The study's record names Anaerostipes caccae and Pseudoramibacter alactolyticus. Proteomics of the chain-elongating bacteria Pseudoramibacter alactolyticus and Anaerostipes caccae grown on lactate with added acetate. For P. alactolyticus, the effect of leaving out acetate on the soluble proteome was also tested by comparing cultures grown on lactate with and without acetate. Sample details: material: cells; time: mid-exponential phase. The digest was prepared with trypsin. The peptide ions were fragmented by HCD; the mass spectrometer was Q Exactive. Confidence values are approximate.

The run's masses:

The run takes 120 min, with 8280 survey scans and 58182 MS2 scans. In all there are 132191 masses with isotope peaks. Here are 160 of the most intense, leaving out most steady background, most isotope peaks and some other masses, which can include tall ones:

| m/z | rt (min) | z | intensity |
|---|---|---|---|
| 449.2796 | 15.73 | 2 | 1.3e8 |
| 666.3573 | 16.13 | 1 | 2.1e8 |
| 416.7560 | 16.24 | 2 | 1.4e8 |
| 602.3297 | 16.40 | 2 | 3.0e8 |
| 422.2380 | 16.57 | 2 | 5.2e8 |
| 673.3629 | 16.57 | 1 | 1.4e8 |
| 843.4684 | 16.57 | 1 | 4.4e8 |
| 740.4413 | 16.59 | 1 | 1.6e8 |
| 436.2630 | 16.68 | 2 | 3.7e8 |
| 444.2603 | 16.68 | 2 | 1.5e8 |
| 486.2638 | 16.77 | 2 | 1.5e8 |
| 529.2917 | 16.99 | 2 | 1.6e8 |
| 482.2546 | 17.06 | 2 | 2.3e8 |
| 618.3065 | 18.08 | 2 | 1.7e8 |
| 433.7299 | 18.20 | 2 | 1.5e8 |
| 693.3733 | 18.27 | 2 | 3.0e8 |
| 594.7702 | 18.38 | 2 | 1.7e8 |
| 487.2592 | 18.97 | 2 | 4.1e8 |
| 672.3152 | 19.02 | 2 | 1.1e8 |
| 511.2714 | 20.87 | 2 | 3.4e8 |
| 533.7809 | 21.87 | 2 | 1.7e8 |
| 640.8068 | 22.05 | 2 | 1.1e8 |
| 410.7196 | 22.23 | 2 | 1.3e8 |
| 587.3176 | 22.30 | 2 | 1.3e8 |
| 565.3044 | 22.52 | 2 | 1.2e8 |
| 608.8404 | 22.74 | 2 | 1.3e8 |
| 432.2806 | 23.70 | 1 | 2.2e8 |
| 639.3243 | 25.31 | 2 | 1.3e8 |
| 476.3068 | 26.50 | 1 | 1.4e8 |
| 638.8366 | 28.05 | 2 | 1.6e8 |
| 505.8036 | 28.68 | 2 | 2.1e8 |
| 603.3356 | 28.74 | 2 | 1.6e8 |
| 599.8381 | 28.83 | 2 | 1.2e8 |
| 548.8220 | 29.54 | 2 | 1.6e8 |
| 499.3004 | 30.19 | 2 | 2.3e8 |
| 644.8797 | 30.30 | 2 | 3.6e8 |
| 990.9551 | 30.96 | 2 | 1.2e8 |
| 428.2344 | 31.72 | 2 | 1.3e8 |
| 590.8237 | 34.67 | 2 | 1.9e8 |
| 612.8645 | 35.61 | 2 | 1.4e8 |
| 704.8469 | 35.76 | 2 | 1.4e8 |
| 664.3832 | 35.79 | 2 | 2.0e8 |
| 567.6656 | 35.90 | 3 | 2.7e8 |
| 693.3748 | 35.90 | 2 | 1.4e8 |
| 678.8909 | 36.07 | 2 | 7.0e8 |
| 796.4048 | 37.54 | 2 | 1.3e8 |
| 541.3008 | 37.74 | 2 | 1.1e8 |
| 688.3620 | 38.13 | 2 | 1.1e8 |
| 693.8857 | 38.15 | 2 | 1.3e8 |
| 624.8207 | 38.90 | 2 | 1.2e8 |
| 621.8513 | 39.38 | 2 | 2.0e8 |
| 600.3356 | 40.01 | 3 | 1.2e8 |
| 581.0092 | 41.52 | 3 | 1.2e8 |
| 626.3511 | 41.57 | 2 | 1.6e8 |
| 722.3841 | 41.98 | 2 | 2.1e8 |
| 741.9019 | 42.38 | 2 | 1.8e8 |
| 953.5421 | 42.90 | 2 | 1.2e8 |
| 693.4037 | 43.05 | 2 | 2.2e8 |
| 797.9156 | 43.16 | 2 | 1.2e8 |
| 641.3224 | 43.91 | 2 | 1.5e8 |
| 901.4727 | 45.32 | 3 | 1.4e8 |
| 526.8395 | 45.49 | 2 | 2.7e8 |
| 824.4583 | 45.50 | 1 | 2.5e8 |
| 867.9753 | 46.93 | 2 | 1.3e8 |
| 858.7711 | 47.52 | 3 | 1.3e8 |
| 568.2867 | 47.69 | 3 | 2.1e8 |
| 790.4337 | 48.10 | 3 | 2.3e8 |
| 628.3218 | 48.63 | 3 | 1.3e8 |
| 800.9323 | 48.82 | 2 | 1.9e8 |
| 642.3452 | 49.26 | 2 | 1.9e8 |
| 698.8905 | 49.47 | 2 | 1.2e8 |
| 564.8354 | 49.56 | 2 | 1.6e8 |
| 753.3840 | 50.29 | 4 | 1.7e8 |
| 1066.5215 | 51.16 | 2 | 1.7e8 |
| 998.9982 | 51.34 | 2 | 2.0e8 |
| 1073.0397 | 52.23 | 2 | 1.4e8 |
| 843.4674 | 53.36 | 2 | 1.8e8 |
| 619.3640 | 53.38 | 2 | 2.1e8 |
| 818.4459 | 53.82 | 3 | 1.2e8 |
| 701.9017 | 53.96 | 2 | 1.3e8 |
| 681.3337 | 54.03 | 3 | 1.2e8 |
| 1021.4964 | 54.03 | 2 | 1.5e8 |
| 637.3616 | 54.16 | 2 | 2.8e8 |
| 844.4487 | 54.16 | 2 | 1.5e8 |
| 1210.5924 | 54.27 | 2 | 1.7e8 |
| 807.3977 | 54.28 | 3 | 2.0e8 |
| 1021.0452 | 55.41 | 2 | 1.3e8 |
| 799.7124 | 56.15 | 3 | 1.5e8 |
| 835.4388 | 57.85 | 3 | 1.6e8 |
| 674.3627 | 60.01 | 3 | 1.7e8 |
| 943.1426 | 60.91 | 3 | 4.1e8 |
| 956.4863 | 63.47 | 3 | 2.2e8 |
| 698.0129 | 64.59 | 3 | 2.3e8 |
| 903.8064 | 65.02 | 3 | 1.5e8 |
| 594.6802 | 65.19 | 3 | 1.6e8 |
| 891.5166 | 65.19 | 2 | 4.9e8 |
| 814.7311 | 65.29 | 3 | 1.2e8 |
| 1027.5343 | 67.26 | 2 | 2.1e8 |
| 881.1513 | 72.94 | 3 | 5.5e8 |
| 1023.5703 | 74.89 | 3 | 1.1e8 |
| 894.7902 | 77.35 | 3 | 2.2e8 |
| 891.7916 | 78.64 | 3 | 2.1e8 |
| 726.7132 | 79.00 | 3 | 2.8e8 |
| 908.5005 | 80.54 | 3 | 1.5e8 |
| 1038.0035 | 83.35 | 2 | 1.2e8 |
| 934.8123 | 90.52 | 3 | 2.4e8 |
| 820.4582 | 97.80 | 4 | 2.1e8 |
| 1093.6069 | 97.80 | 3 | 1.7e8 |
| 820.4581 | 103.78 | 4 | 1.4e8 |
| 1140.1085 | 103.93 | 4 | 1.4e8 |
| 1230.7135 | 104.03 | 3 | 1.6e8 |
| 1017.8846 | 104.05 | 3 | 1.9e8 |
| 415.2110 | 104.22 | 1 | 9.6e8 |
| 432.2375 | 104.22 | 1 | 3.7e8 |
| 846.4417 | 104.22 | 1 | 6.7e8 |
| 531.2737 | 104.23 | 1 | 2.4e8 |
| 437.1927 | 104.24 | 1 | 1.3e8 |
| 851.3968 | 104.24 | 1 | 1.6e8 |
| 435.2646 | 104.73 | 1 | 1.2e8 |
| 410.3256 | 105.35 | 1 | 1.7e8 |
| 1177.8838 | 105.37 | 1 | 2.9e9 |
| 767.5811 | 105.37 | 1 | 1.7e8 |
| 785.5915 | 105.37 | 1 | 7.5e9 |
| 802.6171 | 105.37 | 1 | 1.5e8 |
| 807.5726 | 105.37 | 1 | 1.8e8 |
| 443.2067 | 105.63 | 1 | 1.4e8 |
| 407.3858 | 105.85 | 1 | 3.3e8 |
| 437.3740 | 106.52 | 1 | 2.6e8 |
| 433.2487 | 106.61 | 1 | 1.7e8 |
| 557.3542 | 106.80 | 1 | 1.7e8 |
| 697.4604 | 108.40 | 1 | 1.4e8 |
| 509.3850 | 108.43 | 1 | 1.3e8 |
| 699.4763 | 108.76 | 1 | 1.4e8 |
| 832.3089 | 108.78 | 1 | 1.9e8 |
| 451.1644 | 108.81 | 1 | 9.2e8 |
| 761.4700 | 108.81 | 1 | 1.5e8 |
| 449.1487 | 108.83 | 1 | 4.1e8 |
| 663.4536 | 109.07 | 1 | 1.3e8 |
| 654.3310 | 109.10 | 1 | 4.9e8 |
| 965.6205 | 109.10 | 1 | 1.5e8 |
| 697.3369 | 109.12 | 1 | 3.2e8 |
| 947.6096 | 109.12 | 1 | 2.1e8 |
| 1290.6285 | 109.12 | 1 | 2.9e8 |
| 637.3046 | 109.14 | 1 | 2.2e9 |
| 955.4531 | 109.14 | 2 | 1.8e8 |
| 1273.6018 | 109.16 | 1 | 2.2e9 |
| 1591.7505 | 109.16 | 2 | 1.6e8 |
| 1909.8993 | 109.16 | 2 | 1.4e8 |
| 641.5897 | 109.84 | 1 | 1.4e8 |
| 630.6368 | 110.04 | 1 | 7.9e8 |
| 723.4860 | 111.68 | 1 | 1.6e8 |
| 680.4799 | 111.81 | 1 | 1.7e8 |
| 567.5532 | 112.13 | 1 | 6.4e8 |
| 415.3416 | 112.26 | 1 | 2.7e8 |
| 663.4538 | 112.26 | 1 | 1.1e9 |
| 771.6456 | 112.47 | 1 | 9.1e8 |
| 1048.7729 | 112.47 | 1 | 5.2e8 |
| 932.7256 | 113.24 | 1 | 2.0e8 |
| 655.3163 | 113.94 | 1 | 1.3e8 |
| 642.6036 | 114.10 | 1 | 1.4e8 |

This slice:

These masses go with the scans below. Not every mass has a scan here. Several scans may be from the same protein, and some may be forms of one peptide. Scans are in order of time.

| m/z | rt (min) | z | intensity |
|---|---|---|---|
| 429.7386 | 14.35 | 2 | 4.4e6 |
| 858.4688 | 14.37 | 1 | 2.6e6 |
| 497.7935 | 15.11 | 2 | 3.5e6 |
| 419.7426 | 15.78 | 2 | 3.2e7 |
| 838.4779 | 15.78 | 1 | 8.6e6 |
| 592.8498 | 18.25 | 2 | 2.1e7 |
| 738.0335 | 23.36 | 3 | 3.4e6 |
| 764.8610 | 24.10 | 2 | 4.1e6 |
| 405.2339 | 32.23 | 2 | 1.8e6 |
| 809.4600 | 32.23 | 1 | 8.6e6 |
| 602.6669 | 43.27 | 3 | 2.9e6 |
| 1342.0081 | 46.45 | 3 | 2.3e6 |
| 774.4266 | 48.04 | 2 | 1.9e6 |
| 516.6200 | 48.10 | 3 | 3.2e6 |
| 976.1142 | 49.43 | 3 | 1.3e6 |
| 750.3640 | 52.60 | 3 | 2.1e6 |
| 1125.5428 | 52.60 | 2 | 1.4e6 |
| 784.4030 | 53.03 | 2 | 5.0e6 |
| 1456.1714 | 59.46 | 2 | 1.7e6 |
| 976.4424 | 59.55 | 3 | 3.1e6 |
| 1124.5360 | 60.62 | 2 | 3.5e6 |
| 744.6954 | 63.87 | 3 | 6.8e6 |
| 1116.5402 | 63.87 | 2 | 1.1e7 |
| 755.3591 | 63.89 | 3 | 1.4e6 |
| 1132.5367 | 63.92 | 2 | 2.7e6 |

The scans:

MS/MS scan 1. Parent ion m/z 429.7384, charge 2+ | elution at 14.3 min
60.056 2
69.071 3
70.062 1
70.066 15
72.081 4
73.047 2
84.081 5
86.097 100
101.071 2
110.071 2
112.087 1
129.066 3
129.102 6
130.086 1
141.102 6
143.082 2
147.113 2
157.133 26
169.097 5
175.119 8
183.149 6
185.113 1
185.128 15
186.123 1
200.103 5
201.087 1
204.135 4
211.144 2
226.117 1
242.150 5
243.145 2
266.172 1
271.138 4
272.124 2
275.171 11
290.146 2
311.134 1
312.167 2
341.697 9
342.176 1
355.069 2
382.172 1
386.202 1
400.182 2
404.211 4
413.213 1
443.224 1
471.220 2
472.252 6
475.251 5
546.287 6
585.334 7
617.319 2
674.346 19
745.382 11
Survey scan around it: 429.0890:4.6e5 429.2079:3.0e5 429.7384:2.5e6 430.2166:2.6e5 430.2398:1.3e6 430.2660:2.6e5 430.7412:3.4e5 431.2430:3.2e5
Candidates: {"IAGAAAEAGK": "almost certain, 99%"}
Matched peaks:
60.056 2 unassigned
69.071 3 unassigned
70.062 1 unassigned
70.066 15 unassigned
72.081 4 unassigned
73.047 2 unassigned
84.081 5 immonium K-NH3
86.097 100 immonium L/I
101.071 2 internal AG-CO
110.071 2 unassigned
112.087 1 unassigned
129.066 3 internal AG
129.102 6 y1-H2O
130.086 1 y1-NH3
141.102 6 unassigned
143.082 2 internal AA
147.113 2 y1
157.133 26 a2
169.097 5 unassigned
175.119 8 unassigned
183.149 6 unassigned
185.113 1 unassigned
185.128 15 b2
186.123 1 y2-H2O
200.103 5 internal AGA
201.087 1 internal AE
204.135 4 y2
211.144 2 unassigned
226.117 1 unassigned
242.150 5 b3
243.145 2 unassigned
266.172 1 unassigned
271.138 4 internal AGAA
272.124 2 internal AAE
275.171 11 y3
290.146 2 unassigned
311.134 1 unassigned
312.167 2 unassigned
341.697 9 unassigned
342.176 1 unassigned
355.069 2 unassigned
382.172 1 unassigned
386.202 1 y4-H2O
400.182 2 unassigned
404.211 4 y4
413.213 1 unassigned
443.224 1 unassigned
471.220 2 unassigned
472.252 6 unassigned
475.251 5 y5
546.287 6 y6
585.334 7 unassigned
617.319 2 y7
674.346 19 y8
745.382 11 y9

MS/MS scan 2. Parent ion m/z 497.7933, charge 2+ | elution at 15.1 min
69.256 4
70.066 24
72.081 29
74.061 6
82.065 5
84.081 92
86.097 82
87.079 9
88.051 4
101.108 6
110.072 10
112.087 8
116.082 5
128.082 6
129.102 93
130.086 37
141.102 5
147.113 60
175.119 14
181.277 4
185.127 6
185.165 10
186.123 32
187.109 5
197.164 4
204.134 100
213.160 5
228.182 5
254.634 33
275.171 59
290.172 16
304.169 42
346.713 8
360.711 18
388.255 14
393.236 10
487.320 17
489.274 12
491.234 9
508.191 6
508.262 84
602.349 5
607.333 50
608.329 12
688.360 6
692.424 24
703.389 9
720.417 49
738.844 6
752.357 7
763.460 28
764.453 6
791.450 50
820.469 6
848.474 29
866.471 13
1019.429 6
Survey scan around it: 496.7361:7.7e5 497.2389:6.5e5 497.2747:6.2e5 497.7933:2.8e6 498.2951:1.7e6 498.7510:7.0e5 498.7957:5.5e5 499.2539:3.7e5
Candidates: {"RVHDVLAGK": "almost certain, 99%"}
Matched peaks:
69.256 4 unassigned
70.066 24 unassigned
72.081 29 immonium V
74.061 6 unassigned
82.065 5 unassigned
84.081 92 immonium K-NH3
86.097 82 immonium L/I
87.079 9 unassigned
88.051 4 unassigned
101.108 6 immonium K
110.072 10 immonium H
112.087 8 immonium R-NH3
116.082 5 unassigned
128.082 6 unassigned
129.102 93 y1-H2O
130.086 37 y1-NH3
141.102 5 unassigned
147.113 60 y1
175.119 14 unassigned
181.277 4 unassigned
185.127 6 internal LA
185.165 10 internal VL-CO
186.123 32 y2-H2O
187.109 5 y2-NH3
197.164 4 unassigned
204.134 100 y2
213.160 5 internal VL
228.182 5 a2
254.634 33 b4(2+)
275.171 59 y3
290.172 16 unassigned
304.169 42 b5(2+)
346.713 8 unassigned
360.711 18 b6(2+)
388.255 14 y4
393.236 10 b3
487.320 17 y5
489.274 12 precursor-NH3(2+)
491.234 9 b4-NH3
508.191 6 unassigned
508.262 84 b4
602.349 5 y6
607.333 50 b5
608.329 12 unassigned
688.360 6 unassigned
692.424 24 a6
703.389 9 b6-NH3
720.417 49 b6
738.844 6 unassigned
752.357 7 unassigned
763.460 28 a7
764.453 6 unassigned
791.450 50 b7
820.469 6 y8-H2O
848.474 29 b8
866.471 13 unassigned
1019.429 6 unassigned

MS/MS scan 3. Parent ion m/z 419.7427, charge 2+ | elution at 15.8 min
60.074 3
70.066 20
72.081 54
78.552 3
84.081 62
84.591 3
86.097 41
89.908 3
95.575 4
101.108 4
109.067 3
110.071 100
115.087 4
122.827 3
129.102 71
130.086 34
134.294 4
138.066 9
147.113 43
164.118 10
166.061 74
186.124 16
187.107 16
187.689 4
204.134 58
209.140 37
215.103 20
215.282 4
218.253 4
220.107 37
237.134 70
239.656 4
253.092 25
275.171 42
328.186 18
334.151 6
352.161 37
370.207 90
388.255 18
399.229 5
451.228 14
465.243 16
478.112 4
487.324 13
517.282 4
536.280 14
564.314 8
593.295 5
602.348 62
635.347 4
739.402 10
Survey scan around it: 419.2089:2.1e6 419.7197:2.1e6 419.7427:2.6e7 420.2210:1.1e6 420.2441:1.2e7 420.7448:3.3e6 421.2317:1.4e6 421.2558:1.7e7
Compared with scan 2, the neutral mass is about 156.10 Da lighter. The peaks in common include scan 2's y1, y2, y3, y4, y5 and y6. Shifted by that mass: that scan's b3 to 237.134 (b2 here), b4 to 352.161 (b3 here), b5 to 451.228 (b4 here), b6 to 564.314 (b5 here), b7 to 635.347 (b6 here).
Candidates: {"VHDVLAGK": "almost certain, 99%"}
Matched peaks:
60.074 3 unassigned
70.066 20 unassigned
72.081 54 immonium V
78.552 3 unassigned
84.081 62 immonium K-NH3
84.591 3 unassigned
86.097 41 immonium L/I
89.908 3 unassigned
95.575 4 unassigned
101.108 4 immonium K
109.067 3 unassigned
110.071 100 immonium H
115.087 4 unassigned
122.827 3 unassigned
129.102 71 y1-H2O
130.086 34 y1-NH3
134.294 4 unassigned
138.066 9 unassigned
147.113 43 y1
164.118 10 unassigned
166.061 74 unassigned
186.124 16 y2-H2O
187.107 16 y2-NH3
187.689 4 unassigned
204.134 58 y2
209.140 37 a2
215.103 20 internal DV
215.282 4 unassigned
218.253 4 unassigned
220.107 37 unassigned
237.134 70 b2
239.656 4 unassigned
253.092 25 internal HD
275.171 42 y3
328.186 18 internal DVL
334.151 6 b3-H2O
352.161 37 b3
370.207 90 y7(2+)
388.255 18 y4
399.229 5 unassigned
451.228 14 b4
465.243 16 internal HDVL
478.112 4 unassigned
487.324 13 y5
517.282 4 unassigned
536.280 14 unassigned
564.314 8 b5
593.295 5 unassigned
602.348 62 y6
635.347 4 b6
739.402 10 y7

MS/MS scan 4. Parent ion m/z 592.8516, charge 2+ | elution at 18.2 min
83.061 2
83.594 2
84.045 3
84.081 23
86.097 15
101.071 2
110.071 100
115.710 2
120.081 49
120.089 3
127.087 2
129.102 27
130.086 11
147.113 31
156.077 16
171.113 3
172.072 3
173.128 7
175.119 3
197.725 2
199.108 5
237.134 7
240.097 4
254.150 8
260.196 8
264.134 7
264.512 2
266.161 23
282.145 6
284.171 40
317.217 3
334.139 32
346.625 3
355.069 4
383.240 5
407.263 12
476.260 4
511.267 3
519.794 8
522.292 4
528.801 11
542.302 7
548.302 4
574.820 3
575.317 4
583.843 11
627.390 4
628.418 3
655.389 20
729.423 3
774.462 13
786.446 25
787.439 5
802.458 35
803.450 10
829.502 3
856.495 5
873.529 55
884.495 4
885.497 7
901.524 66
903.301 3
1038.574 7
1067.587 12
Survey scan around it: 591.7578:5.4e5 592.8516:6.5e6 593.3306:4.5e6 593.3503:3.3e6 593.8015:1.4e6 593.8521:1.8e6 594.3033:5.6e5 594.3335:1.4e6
Candidates: {"RGVAGTIFVHK": "highly likely, 95%"}
Matched peaks:
83.061 2 unassigned
83.594 2 unassigned
84.045 3 unassigned
84.081 23 immonium K-NH3
86.097 15 immonium L/I
101.071 2 unassigned
110.071 100 immonium H
115.710 2 unassigned
120.081 49 immonium F
120.089 3 unassigned
127.087 2 unassigned
129.102 27 y1-H2O
130.086 11 y1-NH3
147.113 31 y1
156.077 16 unassigned
171.113 3 internal VA
172.072 3 unassigned
173.128 7 unassigned
175.119 3 unassigned
197.725 2 unassigned
199.108 5 unassigned
237.134 7 internal VH
240.097 4 unassigned
254.150 8 unassigned
260.196 8 unassigned
264.134 7 unassigned
264.512 2 unassigned
266.161 23 y2-H2O
282.145 6 unassigned
284.171 40 y2
317.217 3 unassigned
334.139 32 unassigned
346.625 3 unassigned
355.069 4 unassigned
383.240 5 y3
407.263 12 unassigned
476.260 4 unassigned
511.267 3 unassigned
519.794 8 b10(2+)
522.292 4 unassigned
528.801 11 unassigned
542.302 7 b6
548.302 4 unassigned
574.820 3 unassigned
575.317 4 unassigned
583.843 11 precursor-H2O(2+)
627.390 4 a7
628.418 3 unassigned
655.389 20 b7
729.423 3 unassigned
774.462 13 a8
786.446 25 unassigned
787.439 5 unassigned
802.458 35 b8
803.450 10 unassigned
829.502 3 unassigned
856.495 5 unassigned
873.529 55 a9
884.495 4 b9-NH3
885.497 7 unassigned
901.524 66 b9
903.301 3 unassigned
1038.574 7 b10
1067.587 12 unassigned

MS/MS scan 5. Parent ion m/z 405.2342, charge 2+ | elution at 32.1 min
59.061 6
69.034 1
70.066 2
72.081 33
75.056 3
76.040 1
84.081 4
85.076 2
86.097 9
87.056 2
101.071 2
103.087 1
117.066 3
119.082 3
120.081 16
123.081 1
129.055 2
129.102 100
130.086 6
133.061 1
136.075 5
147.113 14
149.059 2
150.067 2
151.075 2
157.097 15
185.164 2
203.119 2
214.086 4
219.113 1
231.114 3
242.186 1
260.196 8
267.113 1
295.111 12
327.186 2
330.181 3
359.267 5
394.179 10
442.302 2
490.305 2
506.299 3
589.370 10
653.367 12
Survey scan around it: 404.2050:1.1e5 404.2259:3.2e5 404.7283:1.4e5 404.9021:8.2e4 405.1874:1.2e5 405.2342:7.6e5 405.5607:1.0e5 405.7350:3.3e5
Candidates: {"GVFM[Oxidation]VIK": "highly likely, 85%", "another sequence or form": "less likely, 15%"}
Matched peaks:
59.061 6 unassigned
69.034 1 unassigned
70.066 2 unassigned
72.081 33 immonium V
75.056 3 unassigned
76.040 1 unassigned
84.081 4 immonium K-NH3
85.076 2 unassigned
86.097 9 immonium L/I
87.056 2 unassigned
101.071 2 unassigned
103.087 1 unassigned
117.066 3 unassigned
119.082 3 unassigned
120.081 16 immonium F
123.081 1 unassigned
129.055 2 unassigned
129.102 100 a2
130.086 6 y1-NH3
133.061 1 unassigned
136.075 5 unassigned
147.113 14 y1
149.059 2 unassigned
150.067 2 unassigned
151.075 2 unassigned
157.097 15 b2
185.164 2 unassigned
203.119 2 unassigned
214.086 4 unassigned
219.113 1 unassigned
231.114 3 unassigned
242.186 1 y2-H2O
260.196 8 y2
267.113 1 internal FM[Oxidation]-CO
295.111 12 internal FM[Oxidation]
327.186 2 y5(2+)
330.181 3 unassigned
359.267 5 y3
394.179 10 internal VFM[Oxidation]
442.302 2 y4-CH4SO
490.305 2 unassigned
506.299 3 y4
589.370 10 y5-CH4SO
653.367 12 y5

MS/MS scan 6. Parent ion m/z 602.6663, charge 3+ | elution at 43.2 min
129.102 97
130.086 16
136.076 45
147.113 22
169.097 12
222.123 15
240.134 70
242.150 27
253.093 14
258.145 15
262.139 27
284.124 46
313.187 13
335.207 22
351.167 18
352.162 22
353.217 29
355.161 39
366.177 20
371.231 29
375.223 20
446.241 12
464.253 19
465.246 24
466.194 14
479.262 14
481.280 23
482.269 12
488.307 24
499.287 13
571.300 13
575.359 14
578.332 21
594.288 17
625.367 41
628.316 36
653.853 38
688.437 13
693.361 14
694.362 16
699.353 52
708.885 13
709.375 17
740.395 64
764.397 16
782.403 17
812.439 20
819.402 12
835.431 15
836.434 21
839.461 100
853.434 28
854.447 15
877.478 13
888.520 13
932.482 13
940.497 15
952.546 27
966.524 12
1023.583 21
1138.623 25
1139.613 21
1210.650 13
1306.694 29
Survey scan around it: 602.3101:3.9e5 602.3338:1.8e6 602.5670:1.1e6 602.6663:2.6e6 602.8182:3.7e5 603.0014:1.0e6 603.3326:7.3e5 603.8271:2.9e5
Candidates: {"EKLQPADAIVDHLLDK via the M+1 peak": "almost certain, 99%"}
Matched peaks:
129.102 97 y1-H2O
130.086 16 y1-NH3
136.076 45 unassigned
147.113 22 y1
169.097 12 internal PA
222.123 15 unassigned
240.134 70 b2-H2O
242.150 27 internal LQ
253.093 14 internal DH
258.145 15 b2
262.139 27 y2
284.124 46 internal PAD
313.187 13 y5(2+)
335.207 22 unassigned
351.167 18 unassigned
352.162 22 internal VDH
353.217 29 b3-H2O
355.161 39 internal PADA
366.177 20 internal DHL
371.231 29 b3
375.223 20 y3
446.241 12 unassigned
464.253 19 unassigned
465.246 24 internal IVDH
466.194 14 unassigned
479.262 14 internal DHLL
481.280 23 b4-H2O
482.269 12 unassigned
488.307 24 y4
499.287 13 b4
571.300 13 unassigned
575.359 14 unassigned
578.332 21 b5-H2O
594.288 17 unassigned
625.367 41 y5
628.316 36 unassigned
653.853 38 y12(2+)
688.437 13 unassigned
693.361 14 unassigned
694.362 16 unassigned
699.353 52 unassigned
708.885 13 unassigned
709.375 17 y13-NH3(2+)
740.395 64 y6
764.397 16 b7-H2O
782.403 17 b7
812.439 20 unassigned
819.402 12 unassigned
835.431 15 b8-H2O
836.434 21 b8-H2O 13C
839.461 100 y7
853.434 28 b8
854.447 15 unassigned
877.478 13 unassigned
888.520 13 unassigned
932.482 13 unassigned
940.497 15 unassigned
952.546 27 y8
966.524 12 b9
1023.583 21 y9
1138.623 25 unassigned
1139.613 21 unassigned
1210.650 13 unassigned
1306.694 29 y12

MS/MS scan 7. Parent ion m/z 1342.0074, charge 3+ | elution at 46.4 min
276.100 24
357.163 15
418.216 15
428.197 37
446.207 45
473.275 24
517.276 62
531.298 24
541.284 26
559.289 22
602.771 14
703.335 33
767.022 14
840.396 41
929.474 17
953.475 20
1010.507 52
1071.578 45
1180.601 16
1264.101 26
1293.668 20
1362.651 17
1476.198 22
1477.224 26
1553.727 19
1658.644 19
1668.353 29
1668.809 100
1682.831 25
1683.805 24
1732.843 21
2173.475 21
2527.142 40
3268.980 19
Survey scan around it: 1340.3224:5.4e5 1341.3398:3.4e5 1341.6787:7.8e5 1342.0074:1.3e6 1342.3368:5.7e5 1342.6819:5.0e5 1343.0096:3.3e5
Candidates: {"SMGVALKPSTVPAAGKPGFELGEDEMELGIGIHGEPGTSR via the M+2 peak": "highly likely, 90%"}
Matched peaks:
276.100 24 b3
357.163 15 b4-H2O
418.216 15 unassigned
428.197 37 b5-H2O
446.207 45 b5
473.275 24 unassigned
517.276 62 y5
531.298 24 a6
541.284 26 b6-H2O
559.289 22 b6
602.771 14 unassigned
703.335 33 y7
767.022 14 unassigned
840.396 41 y8
929.474 17 unassigned
953.475 20 y9
1010.507 52 y10
1071.578 45 b11
1180.601 16 y12
1264.101 26 y24(2+)
1293.668 20 y13
1362.651 17 unassigned
1476.198 22 y29(2+)
1477.224 26 unassigned
1553.727 19 unassigned
1658.644 19 unassigned
1668.353 29 unassigned
1668.809 100 unassigned
1682.831 25 y16
1683.805 24 unassigned
1732.843 21 unassigned
2173.475 21 unassigned
2527.142 40 y24
3268.980 19 unassigned

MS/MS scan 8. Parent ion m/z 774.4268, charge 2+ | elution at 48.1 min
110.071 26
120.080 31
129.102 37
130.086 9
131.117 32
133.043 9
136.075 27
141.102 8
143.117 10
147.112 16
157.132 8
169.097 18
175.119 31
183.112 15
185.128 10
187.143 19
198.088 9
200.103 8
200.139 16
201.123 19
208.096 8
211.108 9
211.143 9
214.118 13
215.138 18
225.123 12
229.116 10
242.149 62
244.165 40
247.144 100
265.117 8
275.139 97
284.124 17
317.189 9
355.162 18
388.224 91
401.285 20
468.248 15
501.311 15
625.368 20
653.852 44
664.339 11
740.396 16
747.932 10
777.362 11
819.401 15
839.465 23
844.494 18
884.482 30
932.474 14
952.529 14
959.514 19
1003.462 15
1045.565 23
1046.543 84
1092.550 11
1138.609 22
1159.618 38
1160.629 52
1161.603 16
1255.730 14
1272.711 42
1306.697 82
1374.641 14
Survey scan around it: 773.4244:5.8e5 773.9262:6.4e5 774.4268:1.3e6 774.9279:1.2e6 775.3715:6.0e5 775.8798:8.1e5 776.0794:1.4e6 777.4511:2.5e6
Candidates: {"LQPADAIVDHLLDK": "almost certain, 99%"}
Matched peaks:
110.071 26 immonium H
120.080 31 unassigned
129.102 37 y1-H2O
130.086 9 y1-NH3
131.117 32 unassigned
133.043 9 unassigned
136.075 27 unassigned
141.102 8 unassigned
143.117 10 unassigned
147.112 16 y1
157.132 8 unassigned
169.097 18 unassigned
175.119 31 unassigned
183.112 15 unassigned
185.128 10 unassigned
187.143 19 unassigned
198.088 9 unassigned
200.103 8 unassigned
200.139 16 unassigned
201.123 19 unassigned
208.096 8 unassigned
211.108 9 unassigned
211.143 9 unassigned
214.118 13 unassigned
215.138 18 unassigned
225.123 12 b2-NH3
229.116 10 unassigned
242.149 62 b2
244.165 40 unassigned
247.144 100 unassigned
265.117 8 unassigned
275.139 97 unassigned
284.124 17 internal PAD
317.189 9 unassigned
355.162 18 internal PADA
388.224 91 unassigned
401.285 20 unassigned
468.248 15 internal PADAI
501.311 15 unassigned
625.368 20 y5
653.852 44 y12(2+)
664.339 11 unassigned
740.396 16 y6
747.932 10 unassigned
777.362 11 unassigned
819.401 15 unassigned
839.465 23 y7
844.494 18 unassigned
884.482 30 unassigned
932.474 14 unassigned
952.529 14 unassigned
959.514 19 unassigned
1003.462 15 unassigned
1045.565 23 unassigned
1046.543 84 unassigned
1092.550 11 unassigned
1138.609 22 y10
1159.618 38 unassigned
1160.629 52 unassigned
1161.603 16 unassigned
1255.730 14 unassigned
1272.711 42 unassigned
1306.697 82 y12
1374.641 14 unassigned

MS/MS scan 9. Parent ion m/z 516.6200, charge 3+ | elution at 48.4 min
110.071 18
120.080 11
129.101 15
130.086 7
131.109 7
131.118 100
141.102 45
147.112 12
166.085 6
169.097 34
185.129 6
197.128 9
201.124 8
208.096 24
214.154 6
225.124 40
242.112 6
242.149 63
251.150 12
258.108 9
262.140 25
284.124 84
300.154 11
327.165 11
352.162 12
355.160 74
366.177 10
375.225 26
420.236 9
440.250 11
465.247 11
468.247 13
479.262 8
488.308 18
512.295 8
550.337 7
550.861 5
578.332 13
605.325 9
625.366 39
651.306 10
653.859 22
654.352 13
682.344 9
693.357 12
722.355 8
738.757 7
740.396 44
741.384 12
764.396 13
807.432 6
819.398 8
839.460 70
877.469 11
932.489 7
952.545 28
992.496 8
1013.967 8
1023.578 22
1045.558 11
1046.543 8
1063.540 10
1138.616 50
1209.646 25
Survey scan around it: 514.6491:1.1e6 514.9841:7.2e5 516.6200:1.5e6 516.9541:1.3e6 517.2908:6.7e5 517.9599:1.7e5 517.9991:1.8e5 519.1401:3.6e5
The same neutral mass as scan 8, in a different charge state and at about the same time. Shared peaks include that scan's b2, y1, y5, y6, y7, y10 and y12(2+).
Candidates: {"LQPADAIVDHLLDK": "almost certain, 99%"}
Matched peaks:
110.071 18 immonium H
120.080 11 unassigned
129.101 15 y1-H2O
130.086 7 y1-NH3
131.109 7 unassigned
131.118 100 unassigned
141.102 45 internal PA-CO
147.112 12 y1
166.085 6 unassigned
169.097 34 internal PA
185.129 6 internal AI
197.128 9 unassigned
201.124 8 unassigned
208.096 24 unassigned
214.154 6 a2
225.124 40 b2-NH3
242.112 6 unassigned
242.149 63 b2
251.150 12 internal HL
258.108 9 internal ADA
262.140 25 y2
284.124 84 internal PAD
300.154 11 internal DAI
327.165 11 unassigned
352.162 12 internal VDH
355.160 74 internal PADA
366.177 10 internal DHL
375.225 26 y3
420.236 9 y7(2+)
440.250 11 unassigned
465.247 11 internal IVDH
468.247 13 internal PADAI
479.262 8 internal DHLL
488.308 18 y4
512.295 8 y9(2+)
550.337 7 unassigned
550.861 5 unassigned
578.332 13 unassigned
605.325 9 y11(2+)
625.366 39 y5
651.306 10 unassigned
653.859 22 y12(2+)
654.352 13 unassigned
682.344 9 unassigned
693.357 12 unassigned
722.355 8 unassigned
738.757 7 unassigned
740.396 44 y6
741.384 12 unassigned
764.396 13 unassigned
807.432 6 unassigned
819.398 8 unassigned
839.460 70 y7
877.469 11 unassigned
932.489 7 unassigned
952.545 28 y8
992.496 8 unassigned
1013.967 8 unassigned
1023.578 22 y9
1045.558 11 unassigned
1046.543 8 unassigned
1063.540 10 unassigned
1138.616 50 y10
1209.646 25 y11

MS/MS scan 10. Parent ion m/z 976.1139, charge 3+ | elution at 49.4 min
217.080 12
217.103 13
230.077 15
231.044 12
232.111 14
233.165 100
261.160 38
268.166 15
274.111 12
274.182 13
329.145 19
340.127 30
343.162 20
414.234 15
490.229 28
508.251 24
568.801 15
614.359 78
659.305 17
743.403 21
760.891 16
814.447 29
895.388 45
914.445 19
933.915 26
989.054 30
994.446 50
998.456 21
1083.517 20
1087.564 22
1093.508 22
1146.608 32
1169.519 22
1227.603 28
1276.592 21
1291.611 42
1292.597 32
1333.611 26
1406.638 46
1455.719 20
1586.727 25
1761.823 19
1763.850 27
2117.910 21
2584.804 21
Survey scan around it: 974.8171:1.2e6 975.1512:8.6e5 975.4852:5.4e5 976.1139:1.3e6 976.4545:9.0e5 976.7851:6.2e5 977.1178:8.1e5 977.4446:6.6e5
Candidates: {"FINDVENVESEMLDGM[Oxidation]C[Carbamidomethyl]LAEPDKVR": "almost certain, 99%"}
Matched peaks:
217.080 12 internal ES
217.103 13 unassigned
230.077 15 internal ND
231.044 12 unassigned
232.111 14 unassigned
233.165 100 a2
261.160 38 b2
268.166 15 unassigned
274.111 12 unassigned
274.182 13 unassigned
329.145 19 internal NDV
340.127 30 unassigned
343.162 20 internal IND
414.234 15 unassigned
490.229 28 b4
508.251 24 unassigned
568.801 15 unassigned
614.359 78 y5
659.305 17 unassigned
743.403 21 y6
760.891 16 unassigned
814.447 29 y7
895.388 45 unassigned
914.445 19 unassigned
933.915 26 y16(2+)
989.054 30 unassigned
994.446 50 unassigned
998.456 21 y17(2+)
1083.517 20 unassigned
1087.564 22 y9
1093.508 22 unassigned
1146.608 32 unassigned
1169.519 22 y20(2+)
1227.603 28 unassigned
1276.592 21 b11
1291.611 42 y11
1292.597 32 unassigned
1333.611 26 y23(2+)
1406.638 46 y12
1455.719 20 y13-CH4SO
1586.727 25 unassigned
1761.823 19 y15-H2O
1763.850 27 unassigned
2117.910 21 unassigned
2584.804 21 unassigned

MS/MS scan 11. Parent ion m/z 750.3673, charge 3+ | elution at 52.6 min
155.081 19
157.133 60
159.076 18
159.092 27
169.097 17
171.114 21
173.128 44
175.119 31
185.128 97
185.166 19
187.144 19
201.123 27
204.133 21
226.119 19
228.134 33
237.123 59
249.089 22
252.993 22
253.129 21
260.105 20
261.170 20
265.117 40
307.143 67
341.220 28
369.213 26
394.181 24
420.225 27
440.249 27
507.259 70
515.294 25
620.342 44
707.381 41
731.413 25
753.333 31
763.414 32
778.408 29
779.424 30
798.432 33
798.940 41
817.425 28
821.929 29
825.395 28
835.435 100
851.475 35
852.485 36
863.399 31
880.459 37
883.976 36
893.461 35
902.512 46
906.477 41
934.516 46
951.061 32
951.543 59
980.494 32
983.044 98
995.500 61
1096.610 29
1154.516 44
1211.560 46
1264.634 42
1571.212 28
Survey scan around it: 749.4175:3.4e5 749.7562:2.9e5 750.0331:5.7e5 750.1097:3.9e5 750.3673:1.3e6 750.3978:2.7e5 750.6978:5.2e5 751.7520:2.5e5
Candidates: {"TYVGNIM[Oxidation]TSLDMAGASISLC[Carbamidomethyl]K via the M+1 peak": "about even, 55%", "TYVGNIMTSLDM[Oxidation]AGASISLC[Carbamidomethyl]K via the M+1 peak": "less likely, 35%"}
The site of the modification is ambiguous.
Matched peaks (first sequence):
155.081 19 unassigned
157.133 60 unassigned
159.076 18 unassigned
159.092 27 unassigned
169.097 17 unassigned
171.114 21 unassigned
173.128 44 unassigned
175.119 31 unassigned
185.128 97 unassigned
185.166 19 unassigned
187.144 19 unassigned
201.123 27 unassigned
204.133 21 unassigned
226.119 19 unassigned
228.134 33 unassigned
237.123 59 a2
249.089 22 unassigned
252.993 22 unassigned
253.129 21 unassigned
260.105 20 internal MAG
261.170 20 unassigned
265.117 40 b2
307.143 67 y2
341.220 28 unassigned
369.213 26 unassigned
394.181 24 unassigned
420.225 27 y3
440.249 27 unassigned
507.259 70 y4
515.294 25 unassigned
620.342 44 y5
707.381 41 y6
731.413 25 unassigned
753.333 31 unassigned
763.414 32 unassigned
778.408 29 y7
779.424 30 unassigned
798.432 33 unassigned
798.940 41 unassigned
817.425 28 y8-H2O
821.929 29 unassigned
825.395 28 unassigned
835.435 100 y8
851.475 35 unassigned
852.485 36 unassigned
863.399 31 unassigned
880.459 37 unassigned
883.976 36 unassigned
893.461 35 unassigned
902.512 46 unassigned
906.477 41 y9
934.516 46 unassigned
951.061 32 unassigned
951.543 59 unassigned
980.494 32 unassigned
983.044 98 unassigned
995.500 61 unassigned
1096.610 29 unassigned
1154.516 44 unassigned
1211.560 46 b11
1264.634 42 unassigned
1571.212 28 unassigned

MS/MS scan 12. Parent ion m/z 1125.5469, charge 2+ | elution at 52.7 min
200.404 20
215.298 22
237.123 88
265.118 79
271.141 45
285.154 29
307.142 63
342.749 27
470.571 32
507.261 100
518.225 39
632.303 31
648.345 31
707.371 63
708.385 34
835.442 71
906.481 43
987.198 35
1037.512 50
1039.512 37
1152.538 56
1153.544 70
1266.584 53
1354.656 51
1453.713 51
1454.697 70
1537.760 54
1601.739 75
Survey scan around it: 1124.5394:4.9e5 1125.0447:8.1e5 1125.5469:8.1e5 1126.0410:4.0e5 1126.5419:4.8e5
Candidates: {"TYVGNIM[Oxidation]TSLDMAGASISLC[Carbamidomethyl]K via the M+2 peak": "almost certain, 99%"}
Matched peaks:
200.404 20 unassigned
215.298 22 unassigned
237.123 88 a2
265.118 79 b2
271.141 45 internal VGN
285.154 29 internal GNI
307.142 63 y2
342.749 27 unassigned
470.571 32 unassigned
507.261 100 y4
518.225 39 b5-NH3
632.303 31 unassigned
648.345 31 b6
707.371 63 y6
708.385 34 unassigned
835.442 71 y8
906.481 43 y9
987.198 35 unassigned
1037.512 50 y10
1039.512 37 unassigned
1152.538 56 y11
1153.544 70 y11 13C
1266.584 53 unassigned
1354.656 51 unassigned
1453.713 51 y14
1454.697 70 unassigned
1537.760 54 unassigned
1601.739 75 unassigned

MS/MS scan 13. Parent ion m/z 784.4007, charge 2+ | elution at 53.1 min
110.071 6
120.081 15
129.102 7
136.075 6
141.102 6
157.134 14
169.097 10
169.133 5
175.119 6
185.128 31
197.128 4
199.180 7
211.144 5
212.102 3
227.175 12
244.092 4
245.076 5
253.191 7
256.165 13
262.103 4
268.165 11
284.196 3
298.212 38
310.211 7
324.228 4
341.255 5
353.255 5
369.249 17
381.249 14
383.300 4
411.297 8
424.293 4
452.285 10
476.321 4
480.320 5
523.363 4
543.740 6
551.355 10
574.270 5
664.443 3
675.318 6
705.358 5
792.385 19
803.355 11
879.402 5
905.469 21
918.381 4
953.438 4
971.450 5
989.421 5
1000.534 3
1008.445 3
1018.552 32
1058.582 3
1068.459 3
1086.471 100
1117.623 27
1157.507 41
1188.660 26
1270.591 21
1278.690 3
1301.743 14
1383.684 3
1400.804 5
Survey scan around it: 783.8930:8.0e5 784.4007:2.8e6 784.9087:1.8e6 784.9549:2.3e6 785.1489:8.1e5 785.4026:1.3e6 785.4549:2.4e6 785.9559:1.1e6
Candidates: {"ALLLAPADTVAFTQD and a sodium ion in place of a proton (+21.982 Da), position not fixed by the fragments": "highly likely, 90%"}
Matched peaks:
110.071 6 unassigned
120.081 15 immonium F
129.102 7 unassigned
136.075 6 unassigned
141.102 6 internal AP-CO
157.134 14 a2
169.097 10 internal AP
169.133 5 unassigned
175.119 6 unassigned
185.128 31 b2
197.128 4 unassigned
199.180 7 internal LL-CO
211.144 5 unassigned
212.102 3 unassigned
227.175 12 internal LL
244.092 4 y2-H2O
245.076 5 y2-NH3
253.191 7 unassigned
256.165 13 unassigned
262.103 4 y2
268.165 11 unassigned
284.196 3 unassigned
298.212 38 b3
310.211 7 unassigned
324.228 4 unassigned
341.255 5 unassigned
353.255 5 unassigned
369.249 17 unassigned
381.249 14 unassigned
383.300 4 a4
411.297 8 b4
424.293 4 unassigned
452.285 10 unassigned
476.321 4 unassigned
480.320 5 unassigned
523.363 4 unassigned
543.740 6 unassigned
551.355 10 unassigned
574.270 5 unassigned
664.443 3 unassigned
675.318 6 unassigned
705.358 5 unassigned
792.385 19 unassigned
803.355 11 unassigned
879.402 5 unassigned
905.469 21 unassigned
918.381 4 y8
953.438 4 unassigned
971.450 5 unassigned
989.421 5 y9
1000.534 3 unassigned
1008.445 3 unassigned
1018.552 32 unassigned
1058.582 3 b11
1068.459 3 y10-H2O
1086.471 100 y10
1117.623 27 unassigned
1157.507 41 y11
1188.660 26 unassigned
1270.591 21 y12
1278.690 3 unassigned
1301.743 14 unassigned
1383.684 3 y13
1400.804 5 unassigned

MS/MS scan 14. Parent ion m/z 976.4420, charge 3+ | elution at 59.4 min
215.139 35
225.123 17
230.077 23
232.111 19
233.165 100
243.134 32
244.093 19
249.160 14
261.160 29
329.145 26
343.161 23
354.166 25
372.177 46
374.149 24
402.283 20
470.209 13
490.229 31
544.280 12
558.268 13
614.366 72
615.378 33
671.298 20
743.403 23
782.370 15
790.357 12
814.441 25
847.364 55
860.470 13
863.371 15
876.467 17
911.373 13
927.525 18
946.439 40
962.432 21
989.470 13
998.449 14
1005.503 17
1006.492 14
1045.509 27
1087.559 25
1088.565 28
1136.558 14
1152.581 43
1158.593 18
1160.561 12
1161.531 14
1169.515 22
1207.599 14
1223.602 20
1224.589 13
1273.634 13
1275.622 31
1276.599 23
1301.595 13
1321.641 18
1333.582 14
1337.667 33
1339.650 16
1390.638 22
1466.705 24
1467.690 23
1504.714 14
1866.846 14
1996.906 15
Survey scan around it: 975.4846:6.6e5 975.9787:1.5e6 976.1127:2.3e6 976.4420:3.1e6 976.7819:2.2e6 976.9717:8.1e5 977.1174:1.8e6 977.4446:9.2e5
Candidates: {"FINDVENVESEM[Oxidation]LDGMC[Carbamidomethyl]LAEPDKVR via the M+1 peak": "more likely than not, 65%", "FINDVEN[Deamidated]VESEM[Oxidation]LDGMC[Carbamidomethyl]LAEPDKVR": "less likely, 20%", "FIN[Deamidated]DVENVESEM[Oxidation]LDGMC[Carbamidomethyl]LAEPDKVR": "less likely, 5%"}
The 1 Da shift has two readings: isotope or deamidation.
Matched peaks (first sequence):
215.139 35 unassigned
225.123 17 unassigned
230.077 23 unassigned
232.111 19 unassigned
233.165 100 a2
243.134 32 unassigned
244.093 19 unassigned
249.160 14 unassigned
261.160 29 b2
329.145 26 internal NDV
343.161 23 internal IND
354.166 25 unassigned
372.177 46 unassigned
374.149 24 unassigned
402.283 20 y3
470.209 13 unassigned
490.229 31 b4
544.280 12 y9(2+)
558.268 13 unassigned
614.366 72 y5
615.378 33 unassigned
671.298 20 unassigned
743.403 23 y6
782.370 15 unassigned
790.357 12 unassigned
814.441 25 y7
847.364 55 unassigned
860.470 13 unassigned
863.371 15 unassigned
876.467 17 unassigned
911.373 13 unassigned
927.525 18 y8
946.439 40 unassigned
962.432 21 unassigned
989.470 13 unassigned
998.449 14 y17(2+)
1005.503 17 unassigned
1006.492 14 unassigned
1045.509 27 unassigned
1087.559 25 y9
1088.565 28 y9 13C
1136.558 14 unassigned
1152.581 43 unassigned
1158.593 18 unassigned
1160.561 12 unassigned
1161.531 14 unassigned
1169.515 22 y20(2+)
1207.599 14 unassigned
1223.602 20 unassigned
1224.589 13 unassigned
1273.634 13 unassigned
1275.622 31 y11
1276.599 23 unassigned
1301.595 13 y23-CH4SO(2+)
1321.641 18 unassigned
1333.582 14 y23(2+)
1337.667 33 unassigned
1339.650 16 unassigned
1390.638 22 y12
1466.705 24 unassigned
1467.690 23 unassigned
1504.714 14 unassigned
1866.846 14 y16
1996.906 15 unassigned

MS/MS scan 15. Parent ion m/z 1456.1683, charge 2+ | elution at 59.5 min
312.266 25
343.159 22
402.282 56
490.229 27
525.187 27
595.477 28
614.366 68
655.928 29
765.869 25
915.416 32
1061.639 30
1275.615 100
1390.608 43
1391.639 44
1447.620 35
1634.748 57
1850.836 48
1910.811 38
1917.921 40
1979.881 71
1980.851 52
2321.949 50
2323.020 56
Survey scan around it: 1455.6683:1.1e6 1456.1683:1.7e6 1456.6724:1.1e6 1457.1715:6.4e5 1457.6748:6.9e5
Candidates: {"FINDVENVESEMLDGMC[Carbamidomethyl]LAEPDKVR via the M+1 peak": "about even, 45%", "FINDVEN[Deamidated]VESEMLDGMC[Carbamidomethyl]LAEPDKVR": "about even, 40%"}
The 1 Da shift has two readings: isotope or deamidation.
Matched peaks (first sequence):
312.266 25 unassigned
343.159 22 internal IND
402.282 56 y3
490.229 27 b4
525.187 27 unassigned
595.477 28 unassigned
614.366 68 y5
655.928 29 unassigned
765.869 25 unassigned
915.416 32 unassigned
1061.639 30 unassigned
1275.615 100 y11
1390.608 43 unassigned
1391.639 44 unassigned
1447.620 35 unassigned
1634.748 57 y14
1850.836 48 y16
1910.811 38 unassigned
1917.921 40 unassigned
1979.881 71 y17
1980.851 52 unassigned
2321.949 50 unassigned
2323.020 56 unassigned

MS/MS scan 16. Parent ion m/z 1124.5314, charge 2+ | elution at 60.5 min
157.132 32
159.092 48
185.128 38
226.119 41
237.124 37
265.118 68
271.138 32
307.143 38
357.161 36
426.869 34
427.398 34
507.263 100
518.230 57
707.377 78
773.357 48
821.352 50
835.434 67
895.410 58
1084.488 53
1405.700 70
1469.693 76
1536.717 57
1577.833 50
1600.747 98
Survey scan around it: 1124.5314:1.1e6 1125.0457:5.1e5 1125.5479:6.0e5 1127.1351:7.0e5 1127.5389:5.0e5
Candidates: {"TYVGNIMTSLDM[Oxidation]AGASISLC[Carbamidomethyl]K": "highly likely, 90%"}
Matched peaks:
157.132 32 unassigned
159.092 48 unassigned
185.128 38 unassigned
226.119 41 unassigned
237.124 37 a2
265.118 68 b2
271.138 32 internal VGN
307.143 38 y2
357.161 36 unassigned
426.869 34 unassigned
427.398 34 unassigned
507.263 100 y4
518.230 57 b5-NH3
707.377 78 y6
773.357 48 unassigned
821.352 50 unassigned
835.434 67 y8
895.410 58 unassigned
1084.488 53 unassigned
1405.700 70 y14-CH4SO
1469.693 76 y14
1536.717 57 unassigned
1577.833 50 unassigned
1600.747 98 y15

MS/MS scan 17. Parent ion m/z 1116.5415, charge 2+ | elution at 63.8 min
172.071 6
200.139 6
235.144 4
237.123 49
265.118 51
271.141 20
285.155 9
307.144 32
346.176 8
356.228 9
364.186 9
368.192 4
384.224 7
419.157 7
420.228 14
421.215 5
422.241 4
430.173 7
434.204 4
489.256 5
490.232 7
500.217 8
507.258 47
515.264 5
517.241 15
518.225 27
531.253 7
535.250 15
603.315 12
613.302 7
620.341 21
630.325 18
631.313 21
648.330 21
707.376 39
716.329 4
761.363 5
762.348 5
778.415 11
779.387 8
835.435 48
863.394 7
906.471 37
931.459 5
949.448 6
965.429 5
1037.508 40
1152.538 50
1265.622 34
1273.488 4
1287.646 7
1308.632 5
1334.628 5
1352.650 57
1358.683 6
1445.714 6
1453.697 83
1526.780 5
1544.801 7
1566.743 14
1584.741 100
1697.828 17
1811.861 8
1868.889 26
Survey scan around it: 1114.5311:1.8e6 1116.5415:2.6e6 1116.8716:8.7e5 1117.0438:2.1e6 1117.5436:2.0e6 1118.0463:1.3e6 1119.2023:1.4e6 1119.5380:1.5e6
Relative to scan 16, this peptide measures about 15.98 Da lighter. Shared peaks include that scan's b2, y2, y4, y6 and y8. Moved by the same mass: scan 16's y14 to 1453.697, y15 to 1584.741.
Candidates: {"TYVGNIMTSLDMAGASISLC[Carbamidomethyl]K": "almost certain, 99%"}
Matched peaks:
172.071 6 internal GN
200.139 6 unassigned
235.144 4 unassigned
237.123 49 a2
265.118 51 b2
271.141 20 internal VGN
285.155 9 internal GNI
307.144 32 y2
346.176 8 b3-H2O
356.228 9 unassigned
364.186 9 b3
368.192 4 unassigned
384.224 7 internal VGNI
419.157 7 unassigned
420.228 14 y3
421.215 5 unassigned
422.241 4 unassigned
430.173 7 unassigned
434.204 4 internal YVGN
489.256 5 y4-H2O
490.232 7 y4-NH3
500.217 8 unassigned
507.258 47 y4
515.264 5 unassigned
517.241 15 b5-H2O
518.225 27 b5-NH3
531.253 7 unassigned
535.250 15 b5
603.315 12 y5-NH3
613.302 7 unassigned
620.341 21 y5
630.325 18 b6-H2O
631.313 21 b6-NH3
648.330 21 b6
707.376 39 y6
716.329 4 unassigned
761.363 5 b7-H2O
762.348 5 b7-NH3
778.415 11 y7
779.387 8 unassigned
835.435 48 y8
863.394 7 b8-NH3
906.471 37 y9
931.459 5 unassigned
949.448 6 b9-H2O
965.429 5 unassigned
1037.508 40 y10
1152.538 50 y11
1265.622 34 y12
1273.488 4 unassigned
1287.646 7 unassigned
1308.632 5 unassigned
1334.628 5 y13-H2O
1352.650 57 y13
1358.683 6 unassigned
1445.714 6 unassigned
1453.697 83 y14
1526.780 5 unassigned
1544.801 7 unassigned
1566.743 14 y15-H2O
1584.741 100 y15
1697.828 17 y16
1811.861 8 y17
1868.889 26 y18

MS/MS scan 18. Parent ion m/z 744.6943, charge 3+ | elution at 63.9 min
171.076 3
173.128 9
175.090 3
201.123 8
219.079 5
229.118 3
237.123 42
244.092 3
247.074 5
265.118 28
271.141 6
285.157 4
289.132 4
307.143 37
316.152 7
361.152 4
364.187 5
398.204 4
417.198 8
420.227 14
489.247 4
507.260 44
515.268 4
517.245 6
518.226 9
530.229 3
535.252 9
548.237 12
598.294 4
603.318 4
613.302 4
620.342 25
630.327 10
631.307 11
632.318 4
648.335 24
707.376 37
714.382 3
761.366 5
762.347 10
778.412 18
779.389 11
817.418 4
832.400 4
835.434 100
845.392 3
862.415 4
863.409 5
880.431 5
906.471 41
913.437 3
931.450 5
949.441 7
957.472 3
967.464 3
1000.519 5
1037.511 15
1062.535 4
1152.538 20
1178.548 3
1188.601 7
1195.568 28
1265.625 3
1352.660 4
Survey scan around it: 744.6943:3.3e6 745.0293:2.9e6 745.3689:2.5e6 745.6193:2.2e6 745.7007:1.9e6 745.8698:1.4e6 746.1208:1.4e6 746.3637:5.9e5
The same neutral mass as scan 17, at another charge and at about the same time. The peaks in common include that scan's y6, y7, y8, y9, y10, y11, y12 and y13.
Candidates: {"TYVGNIMTSLDMAGASISLC[Carbamidomethyl]K": "almost certain, 99%"}
Matched peaks:
171.076 3 unassigned
173.128 9 internal SL-CO
175.090 3 unassigned
201.123 8 internal SL
219.079 5 internal DM-CO
229.118 3 internal LD
237.123 42 a2
244.092 3 unassigned
247.074 5 internal DM
265.118 28 b2
271.141 6 internal VGN
285.157 4 internal GNI
289.132 4 y2-H2O
307.143 37 y2
316.152 7 internal SLD
361.152 4 internal SLC[Carbamidomethyl]
364.187 5 b3
398.204 4 unassigned
417.198 8 internal TSLD
420.227 14 y3
489.247 4 y4-H2O
507.260 44 y4
515.268 4 unassigned
517.245 6 b5-H2O
518.226 9 b5-NH3
530.229 3 unassigned
535.252 9 b5
548.237 12 unassigned
598.294 4 unassigned
603.318 4 y5-NH3
613.302 4 unassigned
620.342 25 y5
630.327 10 b6-H2O
631.307 11 b6-NH3
632.318 4 unassigned
648.335 24 b6
707.376 37 y6
714.382 3 unassigned
761.366 5 b7-H2O
762.347 10 b7-NH3
778.412 18 y7
779.389 11 unassigned
817.418 4 y8-H2O
832.400 4 unassigned
835.434 100 y8
845.392 3 unassigned
862.415 4 b8-H2O
863.409 5 unassigned
880.431 5 b8
906.471 41 y9
913.437 3 unassigned
931.450 5 unassigned
949.441 7 b9-H2O
957.472 3 unassigned
967.464 3 b9
1000.519 5 unassigned
1037.511 15 y10
1062.535 4 b10-H2O
1152.538 20 y11
1178.548 3 b11-NH3
1188.601 7 unassigned
1195.568 28 b11
1265.625 3 y12
1352.660 4 y13

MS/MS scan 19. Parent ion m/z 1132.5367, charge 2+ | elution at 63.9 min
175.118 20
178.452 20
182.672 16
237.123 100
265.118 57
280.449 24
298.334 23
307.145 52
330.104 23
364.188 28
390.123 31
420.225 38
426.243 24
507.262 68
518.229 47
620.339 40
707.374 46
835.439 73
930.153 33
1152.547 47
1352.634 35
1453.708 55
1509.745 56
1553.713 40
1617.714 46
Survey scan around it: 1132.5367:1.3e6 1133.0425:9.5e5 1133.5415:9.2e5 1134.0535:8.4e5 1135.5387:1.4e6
Compared with scan 16, the neutral mass is about 16.01 Da heavier. Recurring here: that scan's b2, y2, y4, y6 and y8.
Candidates: {"TYVGNIM[Oxidation]TSLDM[Oxidation]AGASISLC[Carbamidomethyl]K": "highly likely, 90%"}
Matched peaks:
175.118 20 unassigned
178.452 20 unassigned
182.672 16 unassigned
237.123 100 a2
265.118 57 b2
280.449 24 unassigned
298.334 23 unassigned
307.145 52 y2
330.104 23 unassigned
364.188 28 b3
390.123 31 unassigned
420.225 38 y3
426.243 24 unassigned
507.262 68 y4
518.229 47 b5-NH3
620.339 40 y5
707.374 46 y6
835.439 73 y8
930.153 33 unassigned
1152.547 47 unassigned
1352.634 35 unassigned
1453.708 55 unassigned
1509.745 56 unassigned
1553.713 40 unassigned
1617.714 46 unassigned

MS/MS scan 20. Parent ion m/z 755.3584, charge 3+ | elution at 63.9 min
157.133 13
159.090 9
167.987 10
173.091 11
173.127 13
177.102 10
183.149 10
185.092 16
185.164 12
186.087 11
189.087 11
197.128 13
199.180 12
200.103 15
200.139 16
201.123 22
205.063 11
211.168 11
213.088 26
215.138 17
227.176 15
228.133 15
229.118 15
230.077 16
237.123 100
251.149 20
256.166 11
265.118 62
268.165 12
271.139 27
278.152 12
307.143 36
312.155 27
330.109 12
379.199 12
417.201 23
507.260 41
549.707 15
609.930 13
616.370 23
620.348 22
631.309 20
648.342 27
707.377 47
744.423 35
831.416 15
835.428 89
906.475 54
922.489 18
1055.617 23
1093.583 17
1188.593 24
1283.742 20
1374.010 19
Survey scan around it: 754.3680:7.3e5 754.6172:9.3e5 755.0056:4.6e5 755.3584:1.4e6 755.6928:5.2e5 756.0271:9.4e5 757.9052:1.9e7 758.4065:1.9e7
The same neutral mass as scan 19, at another charge and at about the same time. Recurring here: scan 19's b2, y2, y4, y5, y6 and y8.
Candidates: {"TYVGNIM[Oxidation]TSLDM[Oxidation]AGASISLC[Carbamidomethyl]K": "highly likely, 90%"}
Matched peaks:
157.133 13 unassigned
159.090 9 unassigned
167.987 10 unassigned
173.091 11 unassigned
173.127 13 unassigned
177.102 10 unassigned
183.149 10 unassigned
185.092 16 unassigned
185.164 12 unassigned
186.087 11 unassigned
189.087 11 internal TS
197.128 13 unassigned
199.180 12 unassigned
200.103 15 internal AGA
200.139 16 internal NI-CO
201.123 22 internal SL
205.063 11 unassigned
211.168 11 unassigned
213.088 26 unassigned
215.138 17 unassigned
227.176 15 unassigned
228.133 15 internal NI
229.118 15 internal LD
230.077 16 unassigned
237.123 100 a2
251.149 20 unassigned
256.166 11 unassigned
265.118 62 b2
268.165 12 unassigned
271.139 27 internal VGN
278.152 12 unassigned
307.143 36 y2
312.155 27 unassigned
330.109 12 unassigned
379.199 12 unassigned
417.201 23 internal TSLD
507.260 41 y4
549.707 15 unassigned
609.930 13 unassigned
616.370 23 unassigned
620.348 22 y5
631.309 20 b6-NH3
648.342 27 b6
707.377 47 y6
744.423 35 unassigned
831.416 15 unassigned
835.428 89 y8
906.475 54 y9
922.489 18 unassigned
1055.617 23 unassigned
1093.583 17 unassigned
1188.593 24 unassigned
1283.742 20 unassigned
1374.010 19 unassigned

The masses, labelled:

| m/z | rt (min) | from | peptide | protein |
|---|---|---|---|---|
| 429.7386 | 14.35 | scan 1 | IAGAAAEAGK | dhaK |
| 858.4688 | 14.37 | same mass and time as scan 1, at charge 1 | IAGAAAEAGK | dhaK |
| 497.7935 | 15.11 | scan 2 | RVHDVLAGK | dhaK |
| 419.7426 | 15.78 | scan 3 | VHDVLAGK | dhaK |
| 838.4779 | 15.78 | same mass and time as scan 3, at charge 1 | VHDVLAGK | dhaK |
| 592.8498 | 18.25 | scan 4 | RGVAGTIFVHK | dhaK |
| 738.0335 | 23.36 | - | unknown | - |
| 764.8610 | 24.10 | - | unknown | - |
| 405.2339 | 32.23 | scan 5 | GVFM[Oxidation]VIK | dhaK |
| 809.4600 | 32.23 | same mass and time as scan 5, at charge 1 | GVFM[Oxidation]VIK | dhaK |
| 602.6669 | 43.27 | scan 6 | EKLQPADAIVDHLLDK via the M+1 peak | dhaK |
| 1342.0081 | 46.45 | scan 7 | SMGVALKPSTVPAAGKPGFELGEDEMELGIGIHGEPGTSR via the M+2 peak | dhaK |
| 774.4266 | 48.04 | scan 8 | LQPADAIVDHLLDK | dhaK |
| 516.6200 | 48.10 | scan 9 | LQPADAIVDHLLDK | dhaK |
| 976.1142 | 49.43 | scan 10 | FINDVENVESEMLDGM[Oxidation]C[Carbamidomethyl]LAEPDKVR | dhaK |
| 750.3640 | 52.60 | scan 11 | TYVGNIM[Oxidation]TSLDMAGASISLC[Carbamidomethyl]K via the M+1 peak (site uncertain) | dhaK |
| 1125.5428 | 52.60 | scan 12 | TYVGNIM[Oxidation]TSLDMAGASISLC[Carbamidomethyl]K via the M+2 peak | dhaK |
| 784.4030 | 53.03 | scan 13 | ALLLAPADTVAFTQD and a sodium ion in place of a proton (+21.982 Da), position not fixed by the fragments | dhaK |
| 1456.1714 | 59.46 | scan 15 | FINDVENVESEMLDGMC[Carbamidomethyl]LAEPDKVR via the M+1 peak (uncertain) | dhaK |
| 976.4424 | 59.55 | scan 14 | FINDVENVESEM[Oxidation]LDGMC[Carbamidomethyl]LAEPDKVR via the M+1 peak (uncertain) | dhaK |
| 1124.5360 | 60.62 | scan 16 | TYVGNIMTSLDM[Oxidation]AGASISLC[Carbamidomethyl]K | dhaK |
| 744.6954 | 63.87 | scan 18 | TYVGNIMTSLDMAGASISLC[Carbamidomethyl]K | dhaK |
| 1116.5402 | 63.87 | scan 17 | TYVGNIMTSLDMAGASISLC[Carbamidomethyl]K | dhaK |
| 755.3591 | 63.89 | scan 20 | TYVGNIM[Oxidation]TSLDM[Oxidation]AGASISLC[Carbamidomethyl]K | dhaK |
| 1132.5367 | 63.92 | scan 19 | TYVGNIM[Oxidation]TSLDM[Oxidation]AGASISLC[Carbamidomethyl]K | dhaK |

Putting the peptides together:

- Scans 1, 2, 3, 4, 5, 6, 7, 8, 9, 10, 11, 12, 13, 14, 15, 16, 17, 18, 19 and 20: 11 peptides of phosphoenolpyruvate--glycerone phosphotransferase (dhaK, E6MJW8). These scans cover residues 4-28, 98-104, 146-166, 184-239, 274-282, 289-309 and 316-330 of its 330 residues.